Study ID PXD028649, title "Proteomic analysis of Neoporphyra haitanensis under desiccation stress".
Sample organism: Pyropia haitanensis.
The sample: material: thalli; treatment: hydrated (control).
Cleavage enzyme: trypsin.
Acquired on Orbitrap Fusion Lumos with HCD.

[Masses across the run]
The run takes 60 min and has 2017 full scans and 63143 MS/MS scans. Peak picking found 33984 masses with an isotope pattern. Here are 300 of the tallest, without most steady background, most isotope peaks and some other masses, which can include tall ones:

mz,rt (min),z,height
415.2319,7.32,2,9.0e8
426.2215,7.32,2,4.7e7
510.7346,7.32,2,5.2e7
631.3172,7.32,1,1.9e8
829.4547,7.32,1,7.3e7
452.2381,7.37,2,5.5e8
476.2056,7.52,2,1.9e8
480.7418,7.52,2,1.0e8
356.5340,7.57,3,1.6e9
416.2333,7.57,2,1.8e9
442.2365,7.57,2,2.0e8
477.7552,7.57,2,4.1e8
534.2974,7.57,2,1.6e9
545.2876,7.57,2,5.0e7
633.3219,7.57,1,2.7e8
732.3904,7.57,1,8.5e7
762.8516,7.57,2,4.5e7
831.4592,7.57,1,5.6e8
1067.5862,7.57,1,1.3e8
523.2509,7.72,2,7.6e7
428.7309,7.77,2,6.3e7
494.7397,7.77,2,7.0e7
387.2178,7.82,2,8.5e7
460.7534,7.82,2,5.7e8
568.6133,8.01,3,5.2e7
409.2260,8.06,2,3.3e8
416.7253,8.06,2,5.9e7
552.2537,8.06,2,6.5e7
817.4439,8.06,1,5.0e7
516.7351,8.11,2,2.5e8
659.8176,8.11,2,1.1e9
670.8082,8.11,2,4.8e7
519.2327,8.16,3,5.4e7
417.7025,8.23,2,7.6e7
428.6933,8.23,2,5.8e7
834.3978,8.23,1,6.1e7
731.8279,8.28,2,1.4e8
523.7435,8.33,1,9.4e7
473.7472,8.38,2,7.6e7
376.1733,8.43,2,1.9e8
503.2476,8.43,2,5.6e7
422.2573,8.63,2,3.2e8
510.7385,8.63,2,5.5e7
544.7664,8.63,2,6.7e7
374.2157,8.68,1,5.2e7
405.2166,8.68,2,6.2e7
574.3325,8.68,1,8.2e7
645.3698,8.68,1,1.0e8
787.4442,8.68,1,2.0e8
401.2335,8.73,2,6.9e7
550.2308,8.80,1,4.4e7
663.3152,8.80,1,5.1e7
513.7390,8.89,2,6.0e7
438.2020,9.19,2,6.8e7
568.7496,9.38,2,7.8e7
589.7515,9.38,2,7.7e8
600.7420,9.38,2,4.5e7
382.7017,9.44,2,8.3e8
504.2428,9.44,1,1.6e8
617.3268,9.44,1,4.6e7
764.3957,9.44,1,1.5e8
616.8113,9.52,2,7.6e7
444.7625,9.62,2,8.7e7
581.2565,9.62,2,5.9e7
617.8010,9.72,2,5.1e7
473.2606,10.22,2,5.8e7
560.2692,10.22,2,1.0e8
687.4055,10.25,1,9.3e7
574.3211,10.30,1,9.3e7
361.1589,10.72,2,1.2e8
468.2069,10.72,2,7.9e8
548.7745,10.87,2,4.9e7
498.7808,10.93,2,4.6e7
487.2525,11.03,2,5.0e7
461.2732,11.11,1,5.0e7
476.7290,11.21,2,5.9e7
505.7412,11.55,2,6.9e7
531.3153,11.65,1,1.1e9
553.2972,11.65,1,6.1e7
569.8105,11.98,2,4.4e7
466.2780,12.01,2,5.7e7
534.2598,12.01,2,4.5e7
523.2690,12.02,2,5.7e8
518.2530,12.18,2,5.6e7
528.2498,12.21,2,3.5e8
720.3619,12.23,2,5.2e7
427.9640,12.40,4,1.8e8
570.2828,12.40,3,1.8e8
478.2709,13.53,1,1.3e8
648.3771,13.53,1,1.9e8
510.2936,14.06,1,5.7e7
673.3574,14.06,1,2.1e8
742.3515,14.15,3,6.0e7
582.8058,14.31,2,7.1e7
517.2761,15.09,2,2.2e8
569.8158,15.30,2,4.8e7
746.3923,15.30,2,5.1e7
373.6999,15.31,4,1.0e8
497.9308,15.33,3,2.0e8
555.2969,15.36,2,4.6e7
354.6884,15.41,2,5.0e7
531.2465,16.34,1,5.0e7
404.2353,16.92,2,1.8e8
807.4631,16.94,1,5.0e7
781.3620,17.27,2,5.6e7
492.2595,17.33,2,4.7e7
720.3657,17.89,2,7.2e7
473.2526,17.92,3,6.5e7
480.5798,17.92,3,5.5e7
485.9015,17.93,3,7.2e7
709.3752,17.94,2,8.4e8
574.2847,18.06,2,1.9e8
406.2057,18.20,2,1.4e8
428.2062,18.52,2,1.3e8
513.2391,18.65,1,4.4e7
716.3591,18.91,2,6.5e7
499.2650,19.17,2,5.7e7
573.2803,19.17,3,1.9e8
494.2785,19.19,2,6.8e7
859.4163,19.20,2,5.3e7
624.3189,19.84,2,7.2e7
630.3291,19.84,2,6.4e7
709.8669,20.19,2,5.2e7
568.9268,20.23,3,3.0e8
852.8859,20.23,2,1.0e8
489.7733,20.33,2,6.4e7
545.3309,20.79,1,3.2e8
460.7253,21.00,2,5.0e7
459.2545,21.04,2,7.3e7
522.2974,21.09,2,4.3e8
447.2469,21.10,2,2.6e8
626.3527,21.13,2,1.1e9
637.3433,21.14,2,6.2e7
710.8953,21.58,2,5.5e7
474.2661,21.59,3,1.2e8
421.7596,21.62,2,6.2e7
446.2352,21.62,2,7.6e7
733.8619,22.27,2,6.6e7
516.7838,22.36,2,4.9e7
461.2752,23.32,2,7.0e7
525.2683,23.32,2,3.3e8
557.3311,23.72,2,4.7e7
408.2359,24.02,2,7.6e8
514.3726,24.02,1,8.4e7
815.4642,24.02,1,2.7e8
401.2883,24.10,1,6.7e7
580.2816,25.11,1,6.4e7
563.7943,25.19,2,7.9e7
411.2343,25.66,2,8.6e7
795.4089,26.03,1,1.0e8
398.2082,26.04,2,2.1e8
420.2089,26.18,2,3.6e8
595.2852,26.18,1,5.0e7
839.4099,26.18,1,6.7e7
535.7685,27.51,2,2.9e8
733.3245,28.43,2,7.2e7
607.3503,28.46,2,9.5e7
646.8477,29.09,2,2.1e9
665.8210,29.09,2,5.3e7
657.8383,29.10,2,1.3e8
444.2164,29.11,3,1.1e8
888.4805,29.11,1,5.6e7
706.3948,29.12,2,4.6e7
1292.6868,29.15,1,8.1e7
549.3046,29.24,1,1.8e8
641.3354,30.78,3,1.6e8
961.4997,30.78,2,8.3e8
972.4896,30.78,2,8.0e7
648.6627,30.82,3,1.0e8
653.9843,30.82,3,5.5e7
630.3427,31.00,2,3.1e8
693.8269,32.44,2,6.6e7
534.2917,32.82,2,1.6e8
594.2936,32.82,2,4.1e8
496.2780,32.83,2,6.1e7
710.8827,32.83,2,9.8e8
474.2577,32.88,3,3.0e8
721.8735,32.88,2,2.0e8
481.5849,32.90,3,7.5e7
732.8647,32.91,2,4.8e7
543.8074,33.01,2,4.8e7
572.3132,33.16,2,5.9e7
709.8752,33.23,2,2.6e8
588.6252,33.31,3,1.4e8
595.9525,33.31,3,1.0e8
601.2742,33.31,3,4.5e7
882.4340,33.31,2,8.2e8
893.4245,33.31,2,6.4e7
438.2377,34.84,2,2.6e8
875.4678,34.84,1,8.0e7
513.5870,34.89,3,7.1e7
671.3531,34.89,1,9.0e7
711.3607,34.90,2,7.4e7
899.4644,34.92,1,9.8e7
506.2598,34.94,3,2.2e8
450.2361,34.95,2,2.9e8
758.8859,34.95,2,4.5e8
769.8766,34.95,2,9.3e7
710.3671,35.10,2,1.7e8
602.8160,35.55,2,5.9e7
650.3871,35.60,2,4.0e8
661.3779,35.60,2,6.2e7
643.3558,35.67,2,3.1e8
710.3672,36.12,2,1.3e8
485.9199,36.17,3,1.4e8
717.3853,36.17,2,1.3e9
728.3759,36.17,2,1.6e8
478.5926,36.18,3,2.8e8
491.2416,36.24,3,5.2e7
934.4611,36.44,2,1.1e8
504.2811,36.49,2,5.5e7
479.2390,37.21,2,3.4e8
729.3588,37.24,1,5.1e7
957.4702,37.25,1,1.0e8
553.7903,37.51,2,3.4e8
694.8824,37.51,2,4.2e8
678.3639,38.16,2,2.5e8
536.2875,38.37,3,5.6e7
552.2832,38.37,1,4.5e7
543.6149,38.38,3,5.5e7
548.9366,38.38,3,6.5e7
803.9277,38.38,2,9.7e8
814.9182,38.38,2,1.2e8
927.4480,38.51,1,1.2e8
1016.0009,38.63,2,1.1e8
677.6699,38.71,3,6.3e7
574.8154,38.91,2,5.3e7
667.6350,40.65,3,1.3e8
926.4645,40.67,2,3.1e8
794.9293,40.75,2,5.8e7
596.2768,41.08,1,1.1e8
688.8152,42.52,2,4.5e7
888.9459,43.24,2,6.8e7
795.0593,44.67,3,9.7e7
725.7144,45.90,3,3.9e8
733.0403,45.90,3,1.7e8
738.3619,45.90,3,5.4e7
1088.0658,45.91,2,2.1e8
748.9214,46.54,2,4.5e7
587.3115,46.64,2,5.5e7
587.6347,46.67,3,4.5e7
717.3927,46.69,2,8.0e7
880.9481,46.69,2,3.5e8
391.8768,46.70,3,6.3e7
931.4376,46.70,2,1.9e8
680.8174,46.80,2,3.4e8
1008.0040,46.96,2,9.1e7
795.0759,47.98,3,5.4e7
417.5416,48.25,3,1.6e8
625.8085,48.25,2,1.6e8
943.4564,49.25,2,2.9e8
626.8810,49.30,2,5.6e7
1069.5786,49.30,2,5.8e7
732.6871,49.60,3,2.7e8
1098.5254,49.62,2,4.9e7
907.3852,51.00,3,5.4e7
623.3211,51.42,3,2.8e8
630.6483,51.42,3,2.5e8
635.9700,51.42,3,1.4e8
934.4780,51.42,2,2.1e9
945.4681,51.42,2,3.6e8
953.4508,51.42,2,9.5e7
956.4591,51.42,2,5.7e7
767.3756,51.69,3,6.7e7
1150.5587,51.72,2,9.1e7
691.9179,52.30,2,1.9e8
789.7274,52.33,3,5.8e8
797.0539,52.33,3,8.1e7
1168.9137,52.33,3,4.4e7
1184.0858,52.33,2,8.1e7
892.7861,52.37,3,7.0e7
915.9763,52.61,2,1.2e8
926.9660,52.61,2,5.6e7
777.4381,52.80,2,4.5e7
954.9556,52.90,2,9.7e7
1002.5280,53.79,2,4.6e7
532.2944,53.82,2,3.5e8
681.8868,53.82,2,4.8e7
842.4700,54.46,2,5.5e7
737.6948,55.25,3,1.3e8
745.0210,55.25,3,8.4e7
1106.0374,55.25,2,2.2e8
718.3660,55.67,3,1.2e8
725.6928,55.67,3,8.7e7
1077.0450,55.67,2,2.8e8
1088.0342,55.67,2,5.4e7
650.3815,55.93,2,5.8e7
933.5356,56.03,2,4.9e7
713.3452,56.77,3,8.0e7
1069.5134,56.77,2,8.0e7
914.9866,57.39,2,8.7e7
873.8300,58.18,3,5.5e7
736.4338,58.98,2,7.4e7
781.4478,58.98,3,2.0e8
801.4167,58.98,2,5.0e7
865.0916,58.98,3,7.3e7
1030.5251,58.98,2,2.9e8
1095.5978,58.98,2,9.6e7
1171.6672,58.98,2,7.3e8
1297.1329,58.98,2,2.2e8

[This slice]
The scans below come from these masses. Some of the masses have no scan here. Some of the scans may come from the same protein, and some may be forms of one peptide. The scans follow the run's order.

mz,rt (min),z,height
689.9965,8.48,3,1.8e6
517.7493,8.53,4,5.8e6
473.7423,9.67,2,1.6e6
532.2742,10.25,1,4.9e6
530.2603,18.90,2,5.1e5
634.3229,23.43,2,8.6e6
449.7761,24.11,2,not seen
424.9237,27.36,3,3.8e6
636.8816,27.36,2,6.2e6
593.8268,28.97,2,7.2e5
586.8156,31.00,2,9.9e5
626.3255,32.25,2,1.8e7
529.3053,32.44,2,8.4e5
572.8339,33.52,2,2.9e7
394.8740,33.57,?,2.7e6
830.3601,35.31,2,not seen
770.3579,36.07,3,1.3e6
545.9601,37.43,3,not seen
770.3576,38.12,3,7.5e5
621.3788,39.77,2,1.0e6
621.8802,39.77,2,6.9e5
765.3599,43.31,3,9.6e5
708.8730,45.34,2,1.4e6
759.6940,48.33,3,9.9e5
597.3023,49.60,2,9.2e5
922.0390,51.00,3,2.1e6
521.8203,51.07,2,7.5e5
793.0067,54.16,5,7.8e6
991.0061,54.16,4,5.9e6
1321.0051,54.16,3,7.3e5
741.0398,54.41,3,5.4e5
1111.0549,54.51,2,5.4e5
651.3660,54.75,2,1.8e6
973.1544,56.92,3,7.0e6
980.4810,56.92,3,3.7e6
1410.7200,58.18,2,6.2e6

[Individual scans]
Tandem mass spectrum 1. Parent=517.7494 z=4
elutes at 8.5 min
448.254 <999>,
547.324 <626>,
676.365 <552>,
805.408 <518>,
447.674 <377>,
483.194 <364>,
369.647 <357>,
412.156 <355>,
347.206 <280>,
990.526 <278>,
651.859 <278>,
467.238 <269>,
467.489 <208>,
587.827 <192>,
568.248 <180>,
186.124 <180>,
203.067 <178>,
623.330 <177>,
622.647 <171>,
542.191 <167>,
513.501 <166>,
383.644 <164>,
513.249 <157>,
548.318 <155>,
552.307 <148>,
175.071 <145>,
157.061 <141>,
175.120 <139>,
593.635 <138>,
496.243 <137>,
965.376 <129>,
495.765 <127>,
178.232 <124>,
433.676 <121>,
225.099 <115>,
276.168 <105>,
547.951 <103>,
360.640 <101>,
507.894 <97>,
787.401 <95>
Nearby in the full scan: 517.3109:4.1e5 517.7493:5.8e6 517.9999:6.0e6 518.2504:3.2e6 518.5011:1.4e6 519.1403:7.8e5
Proposed peptides: none found

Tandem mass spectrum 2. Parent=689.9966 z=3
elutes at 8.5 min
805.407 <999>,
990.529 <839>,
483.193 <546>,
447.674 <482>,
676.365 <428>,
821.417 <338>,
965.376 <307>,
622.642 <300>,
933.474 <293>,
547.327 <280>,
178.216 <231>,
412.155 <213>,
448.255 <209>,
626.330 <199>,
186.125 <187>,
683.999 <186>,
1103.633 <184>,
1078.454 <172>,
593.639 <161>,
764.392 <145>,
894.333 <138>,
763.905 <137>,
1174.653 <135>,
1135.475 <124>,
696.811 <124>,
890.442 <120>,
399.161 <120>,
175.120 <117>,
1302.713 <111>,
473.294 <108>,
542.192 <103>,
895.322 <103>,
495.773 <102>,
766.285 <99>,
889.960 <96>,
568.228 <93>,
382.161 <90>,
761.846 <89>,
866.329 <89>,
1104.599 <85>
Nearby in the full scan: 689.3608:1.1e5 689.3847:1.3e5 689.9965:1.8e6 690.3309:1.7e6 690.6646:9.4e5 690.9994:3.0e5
Proposed peptides: no confident match

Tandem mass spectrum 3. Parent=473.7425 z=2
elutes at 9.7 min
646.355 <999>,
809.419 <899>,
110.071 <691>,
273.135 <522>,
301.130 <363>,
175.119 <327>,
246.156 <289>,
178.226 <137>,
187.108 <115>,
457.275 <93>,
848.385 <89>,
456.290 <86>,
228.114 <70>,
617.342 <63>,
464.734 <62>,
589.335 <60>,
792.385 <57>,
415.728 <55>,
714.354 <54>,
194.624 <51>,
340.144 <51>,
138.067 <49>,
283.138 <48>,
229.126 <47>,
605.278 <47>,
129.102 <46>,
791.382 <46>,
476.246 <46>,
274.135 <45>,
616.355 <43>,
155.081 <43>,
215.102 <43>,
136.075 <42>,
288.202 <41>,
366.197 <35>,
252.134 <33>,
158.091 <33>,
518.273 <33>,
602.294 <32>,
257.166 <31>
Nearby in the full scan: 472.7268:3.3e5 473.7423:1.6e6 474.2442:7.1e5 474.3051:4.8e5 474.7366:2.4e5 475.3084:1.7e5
Proposed peptides:
  HYGLTEAR (prob. 99%)
Source protein: Uncharacterized protein (I4F81_004050, A0ACC3BTU6, Pyropia yezoensis)
Peak annotations:
- 110.07: immonium H
- 136.08: immonium Y
- 158.09: y1-NH3
- 175.12: y1
- 229.13: y2-NH3
- 246.16: y2
- 273.14: a2
- 301.13: b2
- 340.14: b3-H2O
- 464.73: parent-H2O(2+)
- 476.25: y4
- 589.34: y5
- 646.36: y6
- 792.39: y7-NH3
- 809.42: y7

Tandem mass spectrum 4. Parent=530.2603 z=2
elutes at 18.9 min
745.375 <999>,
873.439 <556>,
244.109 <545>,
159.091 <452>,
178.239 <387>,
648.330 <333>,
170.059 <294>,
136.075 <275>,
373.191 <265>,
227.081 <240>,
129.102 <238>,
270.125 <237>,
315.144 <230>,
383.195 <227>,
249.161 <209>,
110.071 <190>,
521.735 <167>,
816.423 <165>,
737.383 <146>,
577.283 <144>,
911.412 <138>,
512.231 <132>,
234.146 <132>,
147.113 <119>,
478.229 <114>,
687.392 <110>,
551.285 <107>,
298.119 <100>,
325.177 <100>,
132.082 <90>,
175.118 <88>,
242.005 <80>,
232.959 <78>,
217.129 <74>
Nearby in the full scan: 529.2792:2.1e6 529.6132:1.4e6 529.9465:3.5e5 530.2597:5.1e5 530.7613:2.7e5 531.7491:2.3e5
Proposed peptides:
  WGAPAVDESK (prob. 99%)
Source protein: Uncharacterized protein (I4F81_005447, A0ACC3BYQ8, Pyropia yezoensis)
Peak annotations:
- 129.10: y1-H2O
- 147.11: y1
- 159.09: immonium W
- 234.15: y2
- 244.11: b2
- 315.14: b3
- 373.19: y7(2+)
- 383.20: PAVD internal
- 577.28: y5
- 648.33: y6
- 745.38: y7
- 816.42: y8
- 873.44: y9

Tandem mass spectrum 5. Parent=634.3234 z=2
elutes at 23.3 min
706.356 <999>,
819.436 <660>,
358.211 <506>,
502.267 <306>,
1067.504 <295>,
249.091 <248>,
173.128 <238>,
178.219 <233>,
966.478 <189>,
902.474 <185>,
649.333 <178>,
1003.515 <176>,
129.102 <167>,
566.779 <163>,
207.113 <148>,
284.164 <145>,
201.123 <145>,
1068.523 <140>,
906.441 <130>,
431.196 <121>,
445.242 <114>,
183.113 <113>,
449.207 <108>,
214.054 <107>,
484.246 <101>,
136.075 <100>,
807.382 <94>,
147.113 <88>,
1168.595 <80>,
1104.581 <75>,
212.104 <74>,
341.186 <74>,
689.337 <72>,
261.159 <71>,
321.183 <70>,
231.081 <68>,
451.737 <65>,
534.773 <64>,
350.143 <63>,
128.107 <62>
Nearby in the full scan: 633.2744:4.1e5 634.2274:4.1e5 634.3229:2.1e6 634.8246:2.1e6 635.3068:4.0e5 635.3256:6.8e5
Proposed peptides:
  VTTM(ox)IGFGSPNK (prob. 99%)
Source protein: Uncharacterized protein (I4F81_011448, A0ACC3CFC2, Pyropia yezoensis)
Peak annotations:
- 129.10: y1-H2O
- 147.11: y1
- 173.13: a2
- 183.11: b2-H2O
- 201.12: b2
- 212.10: PN internal
- 231.08: TM(ox)-H2O internal
- 249.09: TM(ox) internal
- 261.16: y2
- 284.16: b3-H2O
- 341.19: y3-NH3
- 358.21: y3
- 431.20: b4-H2O
- 445.24: y4
- 449.21: b4
- 484.25: y5-H2O
- 502.27: y5
- 649.33: y6
- 689.34: y7-NH3
- 706.36: y7
- 819.44: y8
- 902.47: y9-CH4SO
- 966.48: y9
- 1067.50: y10

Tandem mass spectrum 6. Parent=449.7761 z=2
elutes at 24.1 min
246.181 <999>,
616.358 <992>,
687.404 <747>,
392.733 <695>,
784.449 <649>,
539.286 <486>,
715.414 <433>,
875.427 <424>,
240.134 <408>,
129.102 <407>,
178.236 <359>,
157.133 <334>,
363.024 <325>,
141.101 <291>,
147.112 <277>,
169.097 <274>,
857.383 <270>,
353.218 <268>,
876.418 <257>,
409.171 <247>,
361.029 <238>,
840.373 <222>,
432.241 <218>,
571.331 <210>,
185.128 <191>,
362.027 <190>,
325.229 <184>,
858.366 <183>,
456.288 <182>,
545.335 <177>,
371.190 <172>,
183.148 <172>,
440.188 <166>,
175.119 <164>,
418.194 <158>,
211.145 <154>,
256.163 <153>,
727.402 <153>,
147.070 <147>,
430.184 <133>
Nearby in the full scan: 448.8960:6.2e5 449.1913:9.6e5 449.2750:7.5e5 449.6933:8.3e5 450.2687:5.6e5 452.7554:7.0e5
Proposed peptides:
  IPAAIADVK isolated at M+1 (prob. 99%)
Source protein: Uncharacterized protein (I4F81_004050, A0ACC3BTU6, Pyropia yezoensis)
Peak annotations:
- 129.10: y1-H2O
- 141.10: PA-CO internal
- 147.11: y1
- 157.13: AI-CO internal
- 169.10: PA internal
- 183.15: a2
- 185.13: AI internal
- 211.15: b2
- 240.13: PAA internal
- 246.18: y2
- 353.22: b4
- 371.19: AIAD internal
- 392.73: y8(2+)
- 432.24: y4
- 545.34: y5
- 616.36: y6
- 687.40: y7
- 784.45: y8

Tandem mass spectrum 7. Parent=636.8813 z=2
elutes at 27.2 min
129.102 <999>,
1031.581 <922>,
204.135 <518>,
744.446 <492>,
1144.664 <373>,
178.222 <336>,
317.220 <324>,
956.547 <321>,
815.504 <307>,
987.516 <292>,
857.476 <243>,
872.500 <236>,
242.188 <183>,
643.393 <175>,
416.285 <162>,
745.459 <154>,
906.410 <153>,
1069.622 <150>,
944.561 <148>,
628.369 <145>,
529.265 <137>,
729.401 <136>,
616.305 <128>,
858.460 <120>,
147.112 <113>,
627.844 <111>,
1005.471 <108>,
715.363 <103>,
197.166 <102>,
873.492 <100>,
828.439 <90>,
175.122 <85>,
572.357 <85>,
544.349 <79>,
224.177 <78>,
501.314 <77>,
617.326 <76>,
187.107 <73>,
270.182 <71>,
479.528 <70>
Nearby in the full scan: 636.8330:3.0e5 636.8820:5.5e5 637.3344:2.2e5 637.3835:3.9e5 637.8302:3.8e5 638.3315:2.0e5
Proposed peptides:
  KLSEASLQVLGK (prob. 99%)
Source protein: Uncharacterized protein (I4F81_011448, A0ACC3CFC2, Pyropia yezoensis)
Peak annotations:
- 129.10: y1-H2O
- 147.11: y1
- 187.11: y2-NH3
- 204.14: y2
- 224.18: b2-H2O
- 242.19: b2
- 270.18: VLG internal
- 317.22: y3
- 416.29: y4
- 544.35: y5
- 628.37: parent-NH3(2+)
- 815.50: y8
- 857.48: b8
- 956.55: b9
- 1031.58: y10
- 1069.62: b10
- 1144.66: y11

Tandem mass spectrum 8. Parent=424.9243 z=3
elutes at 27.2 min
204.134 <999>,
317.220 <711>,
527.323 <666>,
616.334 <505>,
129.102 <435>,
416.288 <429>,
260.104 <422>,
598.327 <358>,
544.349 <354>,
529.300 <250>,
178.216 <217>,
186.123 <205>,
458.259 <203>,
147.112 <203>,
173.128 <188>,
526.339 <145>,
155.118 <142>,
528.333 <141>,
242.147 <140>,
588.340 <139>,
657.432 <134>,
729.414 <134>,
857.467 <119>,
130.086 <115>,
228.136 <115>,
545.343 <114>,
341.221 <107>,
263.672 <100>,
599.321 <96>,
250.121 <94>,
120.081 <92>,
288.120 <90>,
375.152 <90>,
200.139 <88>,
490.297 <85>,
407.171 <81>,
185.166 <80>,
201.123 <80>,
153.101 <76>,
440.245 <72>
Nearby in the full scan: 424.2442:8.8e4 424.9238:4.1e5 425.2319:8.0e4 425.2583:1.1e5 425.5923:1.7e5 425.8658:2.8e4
Same neutral mass as scan 7, at another charge and at about the same time. Shared peaks include scan 7's b8, y1, y2, y3, y4 and y5.
Proposed peptides:
  KLSEASLQVLGK (prob. 99%)
Source protein: Uncharacterized protein (I4F81_011448, A0ACC3CFC2, Pyropia yezoensis)
Peak annotations:
- 129.10: y1-H2O
- 130.09: y1-NH3
- 147.11: y1
- 173.13: LS-CO internal
- 186.12: y2-H2O
- 200.14: QV-CO internal
- 201.12: LS internal
- 204.13: y2
- 228.14: QV internal
- 288.12: SEA internal
- 317.22: y3
- 341.22: LQV internal
- 375.15: SEAS internal
- 416.29: y4
- 440.25: b4-H2O
- 458.26: b4
- 527.32: y5-NH3
- 529.30: b5
- 544.35: y5
- 588.34: a6
- 598.33: b6-H2O
- 616.33: b6
- 657.43: y6
- 729.41: b7
- 857.47: b8

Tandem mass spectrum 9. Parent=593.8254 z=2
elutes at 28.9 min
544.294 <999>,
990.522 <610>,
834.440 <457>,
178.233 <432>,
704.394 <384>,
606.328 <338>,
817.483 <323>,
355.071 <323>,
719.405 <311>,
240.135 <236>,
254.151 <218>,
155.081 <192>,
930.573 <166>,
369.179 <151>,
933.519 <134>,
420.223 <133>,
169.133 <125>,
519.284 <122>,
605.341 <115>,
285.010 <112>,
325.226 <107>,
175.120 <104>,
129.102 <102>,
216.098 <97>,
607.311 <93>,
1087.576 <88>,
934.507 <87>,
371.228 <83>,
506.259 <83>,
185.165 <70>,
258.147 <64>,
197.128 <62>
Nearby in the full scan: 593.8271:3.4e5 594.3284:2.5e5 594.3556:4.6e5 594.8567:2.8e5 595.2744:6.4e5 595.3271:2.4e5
Proposed peptides:
  VPGVDLSVASSR (prob. 99%)
Source protein: Uncharacterized protein (I4F81_002887, A0ACC3BRS9, Pyropia yezoensis)
Peak annotations:
- 155.08: PG internal
- 169.13: a2
- 175.12: y1
- 197.13: b2
- 240.14: SVA-H2O internal
- 254.15: b3
- 258.15: SVA internal
- 369.18: PGVD internal
- 371.23: LSVA internal
- 420.22: y4
- 519.28: y5
- 544.29: y11(2+)
- 606.33: y6
- 719.41: y7
- 834.44: y8
- 933.52: y9
- 990.52: y10
- 1087.58: y11

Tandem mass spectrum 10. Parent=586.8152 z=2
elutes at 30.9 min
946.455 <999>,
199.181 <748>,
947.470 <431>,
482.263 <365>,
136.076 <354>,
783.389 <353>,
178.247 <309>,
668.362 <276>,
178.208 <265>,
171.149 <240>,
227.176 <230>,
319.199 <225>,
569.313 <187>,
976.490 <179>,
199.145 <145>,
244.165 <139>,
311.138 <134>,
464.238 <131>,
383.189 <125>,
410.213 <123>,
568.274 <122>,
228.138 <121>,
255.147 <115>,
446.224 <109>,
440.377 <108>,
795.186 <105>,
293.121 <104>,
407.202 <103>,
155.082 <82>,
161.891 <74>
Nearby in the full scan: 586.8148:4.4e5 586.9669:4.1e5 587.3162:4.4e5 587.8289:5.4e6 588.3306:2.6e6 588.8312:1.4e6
Proposed peptides:
  LLYDSVYATK (prob. 99%)
Source protein: Uncharacterized protein (I4F81_000155, A0ACC3BJ40, Pyropia yezoensis)
Peak annotations:
- 136.08: immonium Y
- 199.18: a2
- 227.18: b2
- 319.20: y3
- 482.26: y4
- 668.36: y6
- 783.39: y7
- 946.46: y8

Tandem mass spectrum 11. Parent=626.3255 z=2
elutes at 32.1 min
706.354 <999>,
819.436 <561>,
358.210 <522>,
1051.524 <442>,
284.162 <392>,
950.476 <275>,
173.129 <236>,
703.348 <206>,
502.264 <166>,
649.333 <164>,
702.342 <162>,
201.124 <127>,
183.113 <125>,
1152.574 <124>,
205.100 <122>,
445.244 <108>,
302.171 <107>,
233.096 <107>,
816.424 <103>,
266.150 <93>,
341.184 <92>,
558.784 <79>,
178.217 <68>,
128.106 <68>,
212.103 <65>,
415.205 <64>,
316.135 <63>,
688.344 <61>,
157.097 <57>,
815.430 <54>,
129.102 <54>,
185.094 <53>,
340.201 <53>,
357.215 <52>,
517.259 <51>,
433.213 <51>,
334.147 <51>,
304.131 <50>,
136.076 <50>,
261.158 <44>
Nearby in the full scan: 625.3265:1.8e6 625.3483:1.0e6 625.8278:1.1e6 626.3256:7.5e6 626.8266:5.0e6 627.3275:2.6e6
Compared with scan 5, the neutral mass is about 16.00 Da lighter. Recurring here: scan 5's b2, y2, y3, y4, y5, y6, y7 and y8. Moved by the same mass: that scan's b4 to 433.21, y9 to 950.48, y10 to 1051.52.
Proposed peptides:
  VTTMIGFGSPNK (prob. 99%)
Source protein: Uncharacterized protein (I4F81_011448, A0ACC3CFC2, Pyropia yezoensis)
Peak annotations:
- 129.10: y1-H2O
- 157.10: SP-CO internal
- 173.13: a2
- 183.11: b2-H2O
- 185.09: SP internal
- 201.12: b2
- 205.10: TM-CO internal
- 212.10: PN internal
- 233.10: TM internal
- 261.16: y2
- 284.16: b3-H2O
- 302.17: b3
- 316.14: TTM-H2O internal
- 334.15: TTM internal
- 340.20: y3-H2O
- 341.18: y3-NH3
- 358.21: y3
- 415.21: b4-H2O
- 433.21: b4
- 445.24: y4
- 502.26: y5
- 517.26: y10-H2O(2+)
- 649.33: y6
- 688.34: y7-H2O
- 706.35: y7
- 819.44: y8
- 950.48: y9
- 1051.52: y10
- 1152.57: y11

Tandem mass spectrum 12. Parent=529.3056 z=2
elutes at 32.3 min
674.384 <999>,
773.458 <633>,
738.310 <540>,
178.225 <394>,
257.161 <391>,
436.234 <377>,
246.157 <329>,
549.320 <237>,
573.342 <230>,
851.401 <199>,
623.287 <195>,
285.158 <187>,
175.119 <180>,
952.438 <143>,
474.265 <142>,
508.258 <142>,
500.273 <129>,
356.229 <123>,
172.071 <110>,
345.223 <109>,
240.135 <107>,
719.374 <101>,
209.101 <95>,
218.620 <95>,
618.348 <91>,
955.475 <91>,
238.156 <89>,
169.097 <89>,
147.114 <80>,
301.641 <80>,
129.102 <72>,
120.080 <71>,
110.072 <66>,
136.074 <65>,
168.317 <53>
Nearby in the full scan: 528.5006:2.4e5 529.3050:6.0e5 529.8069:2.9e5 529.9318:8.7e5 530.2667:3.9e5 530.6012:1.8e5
Proposed peptides:
  GGGLVTVEGLR (prob. 99%)
Source protein: Uncharacterized protein (I4F81_005447, A0ACC3BYQ8, Pyropia yezoensis)
Peak annotations:
- 172.07: b3
- 175.12: y1
- 257.16: a4
- 285.16: b4
- 345.22: y3
- 474.27: y4
- 573.34: y5
- 674.38: y6
- 773.46: y7

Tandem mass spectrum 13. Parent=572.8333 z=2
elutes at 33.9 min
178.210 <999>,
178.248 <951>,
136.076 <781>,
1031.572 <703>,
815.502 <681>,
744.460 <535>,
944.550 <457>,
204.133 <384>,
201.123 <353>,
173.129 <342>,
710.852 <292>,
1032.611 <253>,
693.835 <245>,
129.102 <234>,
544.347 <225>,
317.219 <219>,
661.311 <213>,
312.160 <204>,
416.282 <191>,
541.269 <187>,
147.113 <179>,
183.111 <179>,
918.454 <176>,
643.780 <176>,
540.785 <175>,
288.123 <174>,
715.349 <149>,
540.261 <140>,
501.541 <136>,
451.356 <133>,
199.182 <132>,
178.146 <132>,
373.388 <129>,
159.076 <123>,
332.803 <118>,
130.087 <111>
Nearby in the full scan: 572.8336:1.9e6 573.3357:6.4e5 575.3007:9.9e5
Against scan 7, the neutral mass is about 128.10 Da lighter. Shared peaks include that scan's y1, y2, y3, y4, y5, y8 and y10.
Proposed peptides:
  LSEASLQVLGK (prob. 99%)
Source protein: Uncharacterized protein (I4F81_011448, A0ACC3CFC2, Pyropia yezoensis)
Peak annotations:
- 129.10: y1-H2O
- 130.09: y1-NH3
- 147.11: y1
- 159.08: AS internal
- 173.13: a2
- 183.11: b2-H2O
- 201.12: b2
- 204.13: y2
- 312.16: b3-H2O
- 317.22: y3
- 416.28: y4
- 544.35: y5
- 744.46: y7
- 815.50: y8
- 944.55: y9
- 1031.57: y10

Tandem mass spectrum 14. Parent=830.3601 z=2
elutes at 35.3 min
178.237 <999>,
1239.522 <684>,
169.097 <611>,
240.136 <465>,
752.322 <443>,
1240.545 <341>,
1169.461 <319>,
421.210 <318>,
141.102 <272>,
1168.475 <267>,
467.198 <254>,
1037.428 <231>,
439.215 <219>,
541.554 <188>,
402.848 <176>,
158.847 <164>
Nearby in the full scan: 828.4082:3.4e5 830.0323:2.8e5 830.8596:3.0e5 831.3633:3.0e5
Proposed peptides:
  ANSGHPGMPMGMAPAAY (prob. 90%)
Source protein: Uncharacterized protein (I4F81_011448, A0ACC3CFC2, Pyropia yezoensis)
Peak annotations:
- 240.14: APA internal
- 421.21: y4
- 467.20: b5
- 752.32: b8
- 1037.43: b11
- 1168.48: b12
- 1239.52: b13

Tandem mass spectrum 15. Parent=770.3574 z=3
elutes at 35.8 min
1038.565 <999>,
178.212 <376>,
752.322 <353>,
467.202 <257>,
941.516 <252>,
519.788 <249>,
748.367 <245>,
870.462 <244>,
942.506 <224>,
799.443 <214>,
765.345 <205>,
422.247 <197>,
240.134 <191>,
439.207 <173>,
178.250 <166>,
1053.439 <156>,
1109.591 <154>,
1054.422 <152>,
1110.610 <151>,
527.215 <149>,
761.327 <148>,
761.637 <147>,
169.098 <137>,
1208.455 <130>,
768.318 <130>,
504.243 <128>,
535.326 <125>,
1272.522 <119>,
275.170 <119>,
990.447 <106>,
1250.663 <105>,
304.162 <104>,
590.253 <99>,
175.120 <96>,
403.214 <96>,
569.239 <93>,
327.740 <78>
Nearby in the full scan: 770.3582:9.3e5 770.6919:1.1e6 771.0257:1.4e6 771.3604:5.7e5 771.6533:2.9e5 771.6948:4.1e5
Proposed peptides:
  ANSGHPGMPM(ox)GM(ox)APAAYTLFQK (prob. 60%)
  ANSGHPGM(ox)PMGM(ox)APAAYTLFQK (prob. 30%)
  ANSGHPGM(ox)PM(ox)GMAPAAYTLFQK (prob. 5%)
Positional isomers that this scan does not fully resolve.
Source protein: Uncharacterized protein (I4F81_011448, A0ACC3CFC2, Pyropia yezoensis)
Peak annotations for the first candidate:
- 169.10: AP internal
- 240.13: APA internal
- 275.17: y2
- 422.25: y3
- 439.21: a5
- 467.20: b5
- 519.79: y9(2+)
- 527.22: b11(2+)
- 535.33: y4
- 752.32: b8
- 799.44: y6
- 870.46: y7
- 941.52: y8
- 990.45: y18(2+)
- 1038.57: y9
- 1053.44: b11
- 1109.59: y10

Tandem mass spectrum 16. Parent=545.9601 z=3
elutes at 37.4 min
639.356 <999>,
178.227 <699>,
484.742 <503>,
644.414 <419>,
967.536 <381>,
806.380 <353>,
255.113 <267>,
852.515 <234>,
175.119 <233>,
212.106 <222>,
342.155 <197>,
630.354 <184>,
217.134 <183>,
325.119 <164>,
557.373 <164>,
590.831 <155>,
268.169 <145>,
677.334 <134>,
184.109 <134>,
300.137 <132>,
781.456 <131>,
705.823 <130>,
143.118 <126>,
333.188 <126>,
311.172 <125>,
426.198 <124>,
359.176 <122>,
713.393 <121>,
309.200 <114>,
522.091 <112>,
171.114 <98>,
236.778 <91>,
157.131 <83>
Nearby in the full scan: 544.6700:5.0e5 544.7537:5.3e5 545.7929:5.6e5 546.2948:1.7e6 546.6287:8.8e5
Proposed peptides:
  NPFPNVDAHSGVLLR (prob. 99%)
Source protein: Uncharacterized protein (I4F81_004050, A0ACC3BTU6, Pyropia yezoensis)
Peak annotations:
- 175.12: y1
- 184.11: a2
- 212.11: b2
- 311.17: PNV internal
- 359.18: b3
- 426.20: PNVD internal
- 557.37: y5
- 590.83: y11(2+)
- 630.35: y12-H2O(2+)
- 639.36: y12(2+)
- 644.41: y6
- 781.46: y7
- 852.52: y8
- 967.54: y9

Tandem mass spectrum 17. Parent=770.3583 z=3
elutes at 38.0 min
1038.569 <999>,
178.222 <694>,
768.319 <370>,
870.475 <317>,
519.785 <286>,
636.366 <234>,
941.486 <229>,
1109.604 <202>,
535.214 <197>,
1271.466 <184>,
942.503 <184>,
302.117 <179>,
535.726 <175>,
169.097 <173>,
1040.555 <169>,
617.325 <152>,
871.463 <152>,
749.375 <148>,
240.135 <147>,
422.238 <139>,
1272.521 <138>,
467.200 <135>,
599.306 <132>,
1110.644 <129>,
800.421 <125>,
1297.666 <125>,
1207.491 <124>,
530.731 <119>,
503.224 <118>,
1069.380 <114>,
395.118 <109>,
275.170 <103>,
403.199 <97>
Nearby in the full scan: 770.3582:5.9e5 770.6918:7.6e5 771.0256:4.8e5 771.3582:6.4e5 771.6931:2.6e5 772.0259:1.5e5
Proposed peptides:
  ANSGHPGM(ox)PM(ox)GMAPAAYTLFQK (prob. 85%)
Source protein: Uncharacterized protein (I4F81_011448, A0ACC3CFC2, Pyropia yezoensis)
Peak annotations:
- 169.10: AP internal
- 240.14: APA internal
- 275.17: y2
- 302.12: PGM(ox) internal
- 403.20: PAAY internal
- 422.24: y3
- 467.20: b5
- 519.79: y9(2+)
- 535.21: b11(2+)
- 636.37: y5
- 768.32: b8
- 870.48: y7
- 1038.57: y9
- 1109.60: y10
- 1297.67: y12

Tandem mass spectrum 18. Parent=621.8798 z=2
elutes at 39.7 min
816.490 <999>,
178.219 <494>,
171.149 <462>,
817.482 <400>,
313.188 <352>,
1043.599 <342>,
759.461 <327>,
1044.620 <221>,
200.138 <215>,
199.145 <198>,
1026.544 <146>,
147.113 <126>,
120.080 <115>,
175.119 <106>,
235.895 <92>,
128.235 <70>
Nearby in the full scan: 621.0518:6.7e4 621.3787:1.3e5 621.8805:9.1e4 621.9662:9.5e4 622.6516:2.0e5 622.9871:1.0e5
Proposed peptides:
  VVNIGPTSITLK isolated at M+1 (prob. 90%)
Source protein: Uncharacterized protein (I4F81_000155, A0ACC3BJ40, Pyropia yezoensis)
Peak annotations:
- 147.11: y1
- 171.15: a2
- 199.15: b2
- 313.19: b3
- 759.46: y7
- 816.49: y8
- 1043.60: y10

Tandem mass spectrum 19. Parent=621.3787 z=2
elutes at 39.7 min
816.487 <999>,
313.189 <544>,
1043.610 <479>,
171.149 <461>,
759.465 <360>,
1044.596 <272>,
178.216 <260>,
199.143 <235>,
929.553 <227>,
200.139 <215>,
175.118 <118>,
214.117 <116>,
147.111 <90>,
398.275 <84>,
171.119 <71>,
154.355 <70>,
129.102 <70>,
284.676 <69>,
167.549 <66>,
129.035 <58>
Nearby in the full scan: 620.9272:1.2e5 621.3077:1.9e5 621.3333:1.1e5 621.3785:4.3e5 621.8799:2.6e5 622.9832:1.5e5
Proposed peptides:
  VVNIGPTSITLK (prob. 90%)
Source protein: Uncharacterized protein (I4F81_000155, A0ACC3BJ40, Pyropia yezoensis)
Peak annotations:
- 129.10: y1-H2O
- 147.11: y1
- 171.15: a2
- 199.14: b2
- 214.12: VN internal
- 313.19: b3
- 759.47: y7
- 816.49: y8
- 929.55: y9
- 1043.61: y10

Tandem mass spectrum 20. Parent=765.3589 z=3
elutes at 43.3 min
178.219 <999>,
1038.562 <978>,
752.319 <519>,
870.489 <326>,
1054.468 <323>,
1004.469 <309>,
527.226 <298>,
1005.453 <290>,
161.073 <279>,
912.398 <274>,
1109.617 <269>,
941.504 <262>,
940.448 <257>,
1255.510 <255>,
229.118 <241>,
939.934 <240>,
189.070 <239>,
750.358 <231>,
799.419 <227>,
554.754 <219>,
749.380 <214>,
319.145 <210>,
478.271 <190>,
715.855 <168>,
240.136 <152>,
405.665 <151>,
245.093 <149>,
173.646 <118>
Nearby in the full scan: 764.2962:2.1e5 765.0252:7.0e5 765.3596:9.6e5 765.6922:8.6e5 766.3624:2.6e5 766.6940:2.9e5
Proposed peptides:
  ANSGHPGMPM(ox)GMAPAAYTLFQK isolated at M+1 (prob. 60%)
  ANSGHPGMPMGM(ox)APAAYTLFQK isolated at M+1 (prob. 30%)
Positional isomers that this scan does not fully resolve.
Source protein: Uncharacterized protein (I4F81_011448, A0ACC3CFC2, Pyropia yezoensis)
Peak annotations for the first candidate:
- 240.14: APA internal
- 527.23: b11(2+)
- 752.32: b8
- 799.42: y6
- 870.49: y7
- 941.50: y8
- 1038.56: y9
- 1109.62: y10
- 1255.51: b13

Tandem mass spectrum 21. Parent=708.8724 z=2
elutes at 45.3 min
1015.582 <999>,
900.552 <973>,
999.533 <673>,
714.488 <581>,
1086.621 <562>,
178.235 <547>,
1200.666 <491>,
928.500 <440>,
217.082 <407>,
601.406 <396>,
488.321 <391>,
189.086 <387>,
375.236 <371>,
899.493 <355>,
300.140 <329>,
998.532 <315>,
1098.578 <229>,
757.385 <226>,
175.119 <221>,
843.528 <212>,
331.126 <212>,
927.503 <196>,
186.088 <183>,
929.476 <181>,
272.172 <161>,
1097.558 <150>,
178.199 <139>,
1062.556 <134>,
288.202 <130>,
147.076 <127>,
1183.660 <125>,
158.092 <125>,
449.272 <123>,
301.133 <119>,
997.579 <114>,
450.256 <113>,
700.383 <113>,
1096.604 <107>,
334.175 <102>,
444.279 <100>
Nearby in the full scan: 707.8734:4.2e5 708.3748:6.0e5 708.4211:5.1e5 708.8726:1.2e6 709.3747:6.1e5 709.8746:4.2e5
Proposed peptides:
  SENADGELLLSIR (prob. 99%)
Source protein: Uncharacterized protein (I4F81_005447, A0ACC3BYQ8, Pyropia yezoensis)
Peak annotations:
- 158.09: y1-NH3
- 175.12: y1
- 186.09: NA internal
- 189.09: a2
- 217.08: b2
- 288.20: y2
- 331.13: b3
- 375.24: y3
- 488.32: y4
- 601.41: y5
- 714.49: y6
- 843.53: y7
- 900.55: y8
- 997.58: y9-H2O
- 1015.58: y9
- 1086.62: y10
- 1200.67: y11

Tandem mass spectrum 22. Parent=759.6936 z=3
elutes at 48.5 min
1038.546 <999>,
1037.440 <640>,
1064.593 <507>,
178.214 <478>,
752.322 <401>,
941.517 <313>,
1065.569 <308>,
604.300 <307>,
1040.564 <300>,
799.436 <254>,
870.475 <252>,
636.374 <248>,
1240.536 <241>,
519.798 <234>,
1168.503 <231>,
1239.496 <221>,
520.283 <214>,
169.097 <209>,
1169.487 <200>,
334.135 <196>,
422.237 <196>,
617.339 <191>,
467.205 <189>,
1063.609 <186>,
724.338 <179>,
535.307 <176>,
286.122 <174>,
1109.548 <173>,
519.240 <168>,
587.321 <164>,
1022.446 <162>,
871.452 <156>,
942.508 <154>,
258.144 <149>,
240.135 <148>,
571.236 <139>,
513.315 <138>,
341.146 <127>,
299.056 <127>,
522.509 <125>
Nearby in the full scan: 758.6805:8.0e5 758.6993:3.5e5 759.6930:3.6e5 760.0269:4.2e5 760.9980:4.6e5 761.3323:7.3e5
Against scan 17, the neutral mass is about 31.99 Da lighter. Recurring here: scan 17's b5, y3, y5, y7 and y9.
Proposed peptides:
  ANSGHPGMPMGMAPAAYTLFQK (prob. 90%)
Source protein: Uncharacterized protein (I4F81_011448, A0ACC3CFC2, Pyropia yezoensis)
Peak annotations:
- 240.14: APA internal
- 258.14: y2-NH3
- 286.12: PGM internal
- 422.24: y3
- 467.21: b5
- 571.24: PGMPMG internal
- 636.37: y5
- 752.32: b8
- 799.44: y6
- 870.48: y7
- 941.52: y8
- 1037.44: b11
- 1038.55: y9
- 1239.50: b13

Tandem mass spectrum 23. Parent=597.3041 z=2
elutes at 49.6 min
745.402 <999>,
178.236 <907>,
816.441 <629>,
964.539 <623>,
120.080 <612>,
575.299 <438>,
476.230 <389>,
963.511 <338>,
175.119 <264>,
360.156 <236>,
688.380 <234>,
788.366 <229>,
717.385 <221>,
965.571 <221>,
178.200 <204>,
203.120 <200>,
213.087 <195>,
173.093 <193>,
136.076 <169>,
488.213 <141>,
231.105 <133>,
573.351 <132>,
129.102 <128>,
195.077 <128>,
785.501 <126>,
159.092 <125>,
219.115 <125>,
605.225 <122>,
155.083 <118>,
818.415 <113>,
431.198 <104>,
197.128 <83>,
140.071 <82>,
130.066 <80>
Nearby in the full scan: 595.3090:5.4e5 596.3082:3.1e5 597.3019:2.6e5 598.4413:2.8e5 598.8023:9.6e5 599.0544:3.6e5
Proposed peptides:
  ETFAGLVWDR (prob. 99%)
Source protein: Uncharacterized protein (I4F81_000155, A0ACC3BJ40, Pyropia yezoensis)
Peak annotations:
- 120.08: immonium F
- 159.09: immonium W
- 175.12: y1
- 213.09: b2-H2O
- 219.12: FA internal
- 360.16: b3-H2O
- 431.20: b4-H2O
- 476.23: y3
- 488.21: b5-H2O
- 575.30: y4
- 688.38: y5
- 745.40: y6
- 816.44: y7
- 963.51: y8

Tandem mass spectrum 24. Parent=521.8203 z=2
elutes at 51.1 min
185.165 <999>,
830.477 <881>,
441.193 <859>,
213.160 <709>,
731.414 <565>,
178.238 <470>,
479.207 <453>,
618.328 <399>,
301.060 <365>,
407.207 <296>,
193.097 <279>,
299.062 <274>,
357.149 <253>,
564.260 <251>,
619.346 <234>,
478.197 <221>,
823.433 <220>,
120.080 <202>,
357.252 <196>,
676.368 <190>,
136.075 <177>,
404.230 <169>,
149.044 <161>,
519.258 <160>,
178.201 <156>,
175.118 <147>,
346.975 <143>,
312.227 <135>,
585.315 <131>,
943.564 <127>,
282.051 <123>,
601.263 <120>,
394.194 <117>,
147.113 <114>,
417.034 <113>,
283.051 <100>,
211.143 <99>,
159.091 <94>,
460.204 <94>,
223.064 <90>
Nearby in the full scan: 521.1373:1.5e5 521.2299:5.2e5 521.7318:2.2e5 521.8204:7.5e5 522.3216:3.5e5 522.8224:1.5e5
Proposed peptides:
  VLVLVDWAK (prob. 99%)
Source protein: Uncharacterized protein (I4F81_000155, A0ACC3BJ40, Pyropia yezoensis)
Peak annotations:
- 147.11: y1
- 159.09: immonium W
- 185.17: a2
- 213.16: b2
- 312.23: b3
- 404.23: y3
- 519.26: y4
- 618.33: y5
- 731.41: y6
- 830.48: y7
- 943.56: y8

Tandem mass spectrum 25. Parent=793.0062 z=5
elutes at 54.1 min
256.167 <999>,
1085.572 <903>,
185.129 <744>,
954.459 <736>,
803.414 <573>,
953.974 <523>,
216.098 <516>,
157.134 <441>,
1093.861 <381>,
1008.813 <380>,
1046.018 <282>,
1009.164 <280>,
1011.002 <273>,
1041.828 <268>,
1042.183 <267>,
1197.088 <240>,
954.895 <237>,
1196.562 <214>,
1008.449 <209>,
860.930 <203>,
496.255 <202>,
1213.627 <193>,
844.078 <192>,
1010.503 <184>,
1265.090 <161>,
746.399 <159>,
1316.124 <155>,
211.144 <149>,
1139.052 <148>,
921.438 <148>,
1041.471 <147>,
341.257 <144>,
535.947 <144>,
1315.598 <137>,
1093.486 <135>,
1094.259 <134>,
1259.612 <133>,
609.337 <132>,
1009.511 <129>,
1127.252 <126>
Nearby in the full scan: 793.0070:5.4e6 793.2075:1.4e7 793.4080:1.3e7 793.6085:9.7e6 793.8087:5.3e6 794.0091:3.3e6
Proposed peptides:
  LAALSQVGVVYVMTHDSVALGEDGPTHQPIEHLASYR (prob. 90%)
Source protein: Uncharacterized protein (I4F81_011448, A0ACC3CFC2, Pyropia yezoensis)
Peak annotations:
- 157.13: a2
- 185.13: b2
- 211.14: PI internal
- 216.10: SQ internal
- 256.17: b3
- 496.26: y4
- 535.95: y14(3+)
- 609.34: y5
- 746.40: y6
- 803.41: y14(2+)
- 860.93: y15(2+)
- 953.97: y17(2+)
- 1010.50: y18(2+)
- 1011.00: y18(2+) iso1
- 1046.02: y19(2+)
- 1085.57: y9
- 1139.05: y21(2+)
- 1196.56: y22(2+)
- 1213.63: y10
- 1259.61: y35(3+)
- 1265.09: y23(2+)

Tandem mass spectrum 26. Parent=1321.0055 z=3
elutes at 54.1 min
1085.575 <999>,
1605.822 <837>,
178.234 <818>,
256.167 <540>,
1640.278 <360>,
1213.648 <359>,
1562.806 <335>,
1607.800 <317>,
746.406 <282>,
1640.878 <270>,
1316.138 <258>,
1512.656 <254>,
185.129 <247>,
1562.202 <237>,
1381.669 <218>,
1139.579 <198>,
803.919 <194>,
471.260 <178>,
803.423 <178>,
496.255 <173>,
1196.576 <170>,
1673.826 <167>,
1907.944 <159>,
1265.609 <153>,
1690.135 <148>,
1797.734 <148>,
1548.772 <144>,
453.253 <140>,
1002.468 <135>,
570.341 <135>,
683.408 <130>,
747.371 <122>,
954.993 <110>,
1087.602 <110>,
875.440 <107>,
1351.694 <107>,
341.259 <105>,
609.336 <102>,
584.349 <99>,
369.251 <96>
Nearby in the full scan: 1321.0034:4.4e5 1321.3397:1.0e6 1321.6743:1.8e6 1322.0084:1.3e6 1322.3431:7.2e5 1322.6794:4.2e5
The same neutral mass as scan 25, in a different charge state and at about the same time. Shared peaks include scan 25's b3, y4, y5, y6, y9, y10, y14(2+) and y22(2+).
Proposed peptides:
  LAALSQVGVVYVMTHDSVALGEDGPTHQPIEHLASYR (prob. 90%)
Source protein: Uncharacterized protein (I4F81_011448, A0ACC3CFC2, Pyropia yezoensis)
Peak annotations:
- 185.13: b2
- 256.17: b3
- 341.26: a4
- 369.25: b4
- 496.26: y4
- 584.35: b6
- 609.34: y5
- 683.41: b7
- 746.41: y6
- 803.42: y14(2+)
- 803.92: y14(2+) iso1
- 875.44: y7
- 1085.58: y9
- 1196.58: y22(2+)
- 1213.65: y10
- 1548.77: y13
- 1605.82: y14

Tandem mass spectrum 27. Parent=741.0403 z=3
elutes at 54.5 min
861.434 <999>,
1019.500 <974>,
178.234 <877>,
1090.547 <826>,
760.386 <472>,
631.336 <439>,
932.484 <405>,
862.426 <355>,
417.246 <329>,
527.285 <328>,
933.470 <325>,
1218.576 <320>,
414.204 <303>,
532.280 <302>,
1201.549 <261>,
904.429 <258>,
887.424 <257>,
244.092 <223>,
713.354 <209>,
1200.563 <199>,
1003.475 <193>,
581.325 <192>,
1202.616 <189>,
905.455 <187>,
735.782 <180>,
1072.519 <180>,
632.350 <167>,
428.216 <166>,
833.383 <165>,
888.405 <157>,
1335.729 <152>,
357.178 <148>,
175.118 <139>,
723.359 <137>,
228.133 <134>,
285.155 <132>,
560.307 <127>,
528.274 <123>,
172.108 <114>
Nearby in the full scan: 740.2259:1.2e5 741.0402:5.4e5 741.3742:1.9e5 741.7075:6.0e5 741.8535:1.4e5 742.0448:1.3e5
Proposed peptides:
  VANELVDYVQASATEVDLER (prob. 99%)
Source protein: Uncharacterized protein (I4F81_000155, A0ACC3BJ40, Pyropia yezoensis)
Peak annotations:
- 175.12: y1
- 228.13: VQ internal
- 244.09: NE internal
- 285.16: b3
- 357.18: NEL internal
- 414.20: b4
- 417.25: y3
- 428.22: ANEL internal
- 527.29: b5
- 532.28: y4
- 631.34: y5
- 723.36: b7-H2O
- 760.39: y6
- 861.43: y7
- 887.42: b8-NH3
- 904.43: b8
- 932.48: y8
- 1019.50: y9
- 1072.52: y10-H2O
- 1090.55: y10
- 1200.56: y11-H2O
- 1201.55: y11-NH3
- 1202.62: b11
- 1218.58: y11

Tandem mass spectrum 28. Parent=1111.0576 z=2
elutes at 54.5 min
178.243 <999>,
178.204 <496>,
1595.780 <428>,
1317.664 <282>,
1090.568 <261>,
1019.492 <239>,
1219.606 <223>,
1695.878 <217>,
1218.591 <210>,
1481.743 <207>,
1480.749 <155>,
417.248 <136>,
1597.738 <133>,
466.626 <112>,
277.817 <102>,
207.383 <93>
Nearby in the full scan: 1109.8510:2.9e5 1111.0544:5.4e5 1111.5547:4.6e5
The same neutral mass as scan 27, in a different charge state and at about the same time. The peaks in common include scan 27's y3, y9 and y11.
Proposed peptides:
  VANELVDYVQASATEVDLER (prob. 90%)
Source protein: Uncharacterized protein (I4F81_000155, A0ACC3BJ40, Pyropia yezoensis)
Peak annotations:
- 417.25: y3
- 1019.49: y9
- 1218.59: y11
- 1317.66: y12
- 1480.75: y13
- 1481.74: y13 iso1
- 1595.78: y14

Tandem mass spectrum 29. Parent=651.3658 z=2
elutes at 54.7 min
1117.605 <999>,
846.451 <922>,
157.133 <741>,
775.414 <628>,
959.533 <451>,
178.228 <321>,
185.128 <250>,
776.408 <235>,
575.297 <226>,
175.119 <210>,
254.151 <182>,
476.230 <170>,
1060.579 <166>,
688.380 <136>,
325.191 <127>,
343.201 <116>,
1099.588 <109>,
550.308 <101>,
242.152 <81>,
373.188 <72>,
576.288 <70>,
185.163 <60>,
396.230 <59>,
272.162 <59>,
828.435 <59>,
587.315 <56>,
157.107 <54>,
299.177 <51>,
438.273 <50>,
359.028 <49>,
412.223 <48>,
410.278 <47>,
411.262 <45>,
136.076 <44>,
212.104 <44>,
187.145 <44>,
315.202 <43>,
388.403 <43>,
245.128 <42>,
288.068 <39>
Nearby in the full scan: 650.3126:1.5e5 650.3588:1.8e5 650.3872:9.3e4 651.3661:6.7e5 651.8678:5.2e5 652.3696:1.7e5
Proposed peptides:
  AIGTLASLVWDR (prob. 99%)
Source protein: Uncharacterized protein (I4F81_004050, A0ACC3BTU6, Pyropia yezoensis)
Peak annotations:
- 157.13: a2
- 175.12: y1
- 185.13: b2
- 242.15: b3
- 254.15: IGT-H2O internal
- 272.16: IGT internal
- 315.20: a4
- 325.19: b4-H2O
- 343.20: b4
- 438.27: b5-H2O
- 476.23: y3
- 550.31: y10-H2O(2+)
- 575.30: y4
- 688.38: y5
- 775.41: y6
- 828.44: y7-H2O
- 846.45: y7
- 959.53: y8
- 1060.58: y9
- 1099.59: y10-H2O
- 1117.61: y10

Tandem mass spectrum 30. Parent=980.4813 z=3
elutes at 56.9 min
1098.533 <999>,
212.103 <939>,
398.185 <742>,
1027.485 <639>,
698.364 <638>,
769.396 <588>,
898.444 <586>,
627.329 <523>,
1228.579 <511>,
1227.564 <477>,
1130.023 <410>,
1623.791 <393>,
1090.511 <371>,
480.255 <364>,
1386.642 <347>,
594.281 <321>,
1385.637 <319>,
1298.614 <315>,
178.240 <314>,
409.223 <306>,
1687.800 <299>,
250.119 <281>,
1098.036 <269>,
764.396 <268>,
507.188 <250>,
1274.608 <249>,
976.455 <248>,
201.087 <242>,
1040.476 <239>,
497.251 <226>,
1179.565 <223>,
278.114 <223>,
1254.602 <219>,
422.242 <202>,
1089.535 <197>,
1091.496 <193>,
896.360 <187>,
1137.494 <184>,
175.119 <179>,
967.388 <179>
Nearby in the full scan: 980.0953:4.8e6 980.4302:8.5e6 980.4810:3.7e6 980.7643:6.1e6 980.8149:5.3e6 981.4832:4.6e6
Proposed peptides:
  AVPNWIGGSADLAPSNLTIM(ox)EGLGDFQK and a sodium ion in place of a proton (+21.982 Da), position not fixed by the fragments (prob. 40%)
Source protein: Uncharacterized protein (I4F81_011448, A0ACC3CFC2, Pyropia yezoensis), if the peptide is right
Peak annotations:
- 422.24: y3
- 594.28: y5
- 764.40: y7
- 1040.48: y9
- 1090.51: b11
- 1098.04: y22-CH4SO(2+)
- 1130.02: y22(2+)
- 1254.60: y11
- 1274.61: b13

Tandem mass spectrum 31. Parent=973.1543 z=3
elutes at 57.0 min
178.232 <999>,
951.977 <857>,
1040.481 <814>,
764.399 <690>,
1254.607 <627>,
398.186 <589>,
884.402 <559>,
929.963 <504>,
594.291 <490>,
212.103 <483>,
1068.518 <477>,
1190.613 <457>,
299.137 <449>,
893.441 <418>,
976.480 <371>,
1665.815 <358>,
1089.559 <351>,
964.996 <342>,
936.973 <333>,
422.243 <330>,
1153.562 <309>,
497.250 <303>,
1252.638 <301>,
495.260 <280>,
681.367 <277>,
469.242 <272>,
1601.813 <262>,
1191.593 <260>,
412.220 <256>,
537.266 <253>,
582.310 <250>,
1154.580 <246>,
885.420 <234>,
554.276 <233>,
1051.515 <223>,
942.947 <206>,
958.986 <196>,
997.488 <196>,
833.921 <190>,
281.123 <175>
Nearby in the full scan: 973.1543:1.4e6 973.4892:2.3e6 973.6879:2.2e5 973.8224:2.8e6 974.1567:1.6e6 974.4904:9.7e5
Proposed peptides:
  AVPNWIGGSADLAPSNLTIM(ox)EGLGDFQK (prob. 90%)
Source protein: Uncharacterized protein (I4F81_011448, A0ACC3CFC2, Pyropia yezoensis)
Peak annotations:
- 281.12: PSN-H2O internal
- 299.14: PSN internal
- 398.19: PNW internal
- 412.22: PSNL internal
- 422.24: y3
- 497.25: VPNW internal
- 537.27: y4
- 594.29: y5
- 681.37: b6
- 764.40: y7
- 893.44: y8
- 976.48: y9-CH4SO
- 1040.48: y9
- 1068.52: b11
- 1089.56: y10-CH4SO
- 1153.56: y10
- 1190.61: y11-CH4SO
- 1252.64: b13
- 1254.61: y11
- 1665.82: y15

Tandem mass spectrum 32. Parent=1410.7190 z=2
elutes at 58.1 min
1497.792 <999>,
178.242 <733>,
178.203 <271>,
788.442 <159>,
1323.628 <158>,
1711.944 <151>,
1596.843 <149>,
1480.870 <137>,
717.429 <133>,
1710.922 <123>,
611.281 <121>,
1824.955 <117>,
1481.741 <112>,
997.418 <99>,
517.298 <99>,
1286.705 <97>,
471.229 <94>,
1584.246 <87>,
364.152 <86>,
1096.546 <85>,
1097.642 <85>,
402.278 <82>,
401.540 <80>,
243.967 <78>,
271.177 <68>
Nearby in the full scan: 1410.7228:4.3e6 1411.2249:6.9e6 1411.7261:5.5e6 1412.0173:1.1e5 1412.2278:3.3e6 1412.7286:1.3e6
Proposed peptides: unidentified

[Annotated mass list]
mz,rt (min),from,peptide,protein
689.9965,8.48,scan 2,unassigned,-
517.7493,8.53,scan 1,unassigned,-
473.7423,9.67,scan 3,HYGLTEAR,Uncharacterized protein (A0ACC3BTU6)
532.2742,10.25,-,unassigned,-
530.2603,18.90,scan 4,WGAPAVDESK,Uncharacterized protein (A0ACC3BYQ8)
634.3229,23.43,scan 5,VTTM(ox)IGFGSPNK,Uncharacterized protein (A0ACC3CFC2)
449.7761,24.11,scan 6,IPAAIADVK isolated at M+1,Uncharacterized protein (A0ACC3BTU6)
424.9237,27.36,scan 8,KLSEASLQVLGK,Uncharacterized protein (A0ACC3CFC2)
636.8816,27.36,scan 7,KLSEASLQVLGK,Uncharacterized protein (A0ACC3CFC2)
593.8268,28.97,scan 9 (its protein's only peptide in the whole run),VPGVDLSVASSR,Uncharacterized protein (A0ACC3BRS9) (rests on one peptide)
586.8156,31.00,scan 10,LLYDSVYATK,Uncharacterized protein (A0ACC3BJ40)
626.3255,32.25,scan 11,VTTMIGFGSPNK,Uncharacterized protein (A0ACC3CFC2)
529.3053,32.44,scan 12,GGGLVTVEGLR,Uncharacterized protein (A0ACC3BYQ8)
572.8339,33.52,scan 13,LSEASLQVLGK,Uncharacterized protein (A0ACC3CFC2)
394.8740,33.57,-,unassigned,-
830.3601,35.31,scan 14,ANSGHPGMPMGMAPAAY,Uncharacterized protein (A0ACC3CFC2)
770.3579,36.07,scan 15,ANSGHPGMPM(ox)GM(ox)APAAYTLFQK (site uncertain),Uncharacterized protein (A0ACC3CFC2)
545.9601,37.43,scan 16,NPFPNVDAHSGVLLR,Uncharacterized protein (A0ACC3BTU6)
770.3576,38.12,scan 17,ANSGHPGM(ox)PM(ox)GMAPAAYTLFQK,Uncharacterized protein (A0ACC3CFC2)
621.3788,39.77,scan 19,VVNIGPTSITLK,Uncharacterized protein (A0ACC3BJ40)
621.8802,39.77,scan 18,VVNIGPTSITLK isolated at M+1,Uncharacterized protein (A0ACC3BJ40)
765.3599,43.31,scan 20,ANSGHPGMPM(ox)GMAPAAYTLFQK isolated at M+1 (site uncertain),Uncharacterized protein (A0ACC3CFC2)
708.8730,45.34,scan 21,SENADGELLLSIR,Uncharacterized protein (A0ACC3BYQ8)
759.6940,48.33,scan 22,ANSGHPGMPMGMAPAAYTLFQK,Uncharacterized protein (A0ACC3CFC2)
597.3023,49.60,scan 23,ETFAGLVWDR,Uncharacterized protein (A0ACC3BJ40)
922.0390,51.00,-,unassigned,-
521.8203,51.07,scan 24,VLVLVDWAK,Uncharacterized protein (A0ACC3BJ40)
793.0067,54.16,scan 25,LAALSQVGVVYVMTHDSVALGEDGPTHQPIEHLASYR,Uncharacterized protein (A0ACC3CFC2)
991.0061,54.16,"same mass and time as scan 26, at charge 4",LAALSQVGVVYVMTHDSVALGEDGPTHQPIEHLASYR,Uncharacterized protein (A0ACC3CFC2)
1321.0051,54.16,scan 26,LAALSQVGVVYVMTHDSVALGEDGPTHQPIEHLASYR,Uncharacterized protein (A0ACC3CFC2)
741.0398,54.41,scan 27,VANELVDYVQASATEVDLER,Uncharacterized protein (A0ACC3BJ40)
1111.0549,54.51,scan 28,VANELVDYVQASATEVDLER,Uncharacterized protein (A0ACC3BJ40)
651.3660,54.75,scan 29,AIGTLASLVWDR,Uncharacterized protein (A0ACC3BTU6)
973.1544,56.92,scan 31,AVPNWIGGSADLAPSNLTIM(ox)EGLGDFQK,Uncharacterized protein (A0ACC3CFC2)
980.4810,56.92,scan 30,"AVPNWIGGSADLAPSNLTIM(ox)EGLGDFQK, carrying a sodium ion in place of a proton (+21.982 Da) at an undetermined site (only a guess)","Uncharacterized protein (A0ACC3CFC2), if the peptide is right"
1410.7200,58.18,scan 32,unassigned,-

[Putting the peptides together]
- Scans 3, 6, 16 and 29: 4 peptides of Uncharacterized protein (I4F81_004050, A0ACC3BTU6, Pyropia yezoensis). These scans cover residues 152-160, 508-530 and 541-552 of its 580 residues.
- Scans 4, 12 and 21: 3 peptides of Uncharacterized protein (I4F81_005447, A0ACC3BYQ8, Pyropia yezoensis). These scans cover residues 62-71, 149-161 and 192-202 of its 416 residues.
- Scans 5, 7, 8, 11, 13, 14, 15, 17, 20, 22, 25, 26 and 31: 7 peptides of Uncharacterized protein (I4F81_011448, A0ACC3CFC2, Pyropia yezoensis). These scans cover residues 92-113, 315-326, 429-468 and 519-555 of its 733 residues. Scan 30 may belong here too.
- Scans 10, 18, 19, 23, 24, 27 and 28: 5 peptides of Uncharacterized protein (I4F81_000155, A0ACC3BJ40, Pyropia yezoensis). These scans cover residues 116-125, 213-232, 393-404, 565-574 and 582-590 of its 601 residues.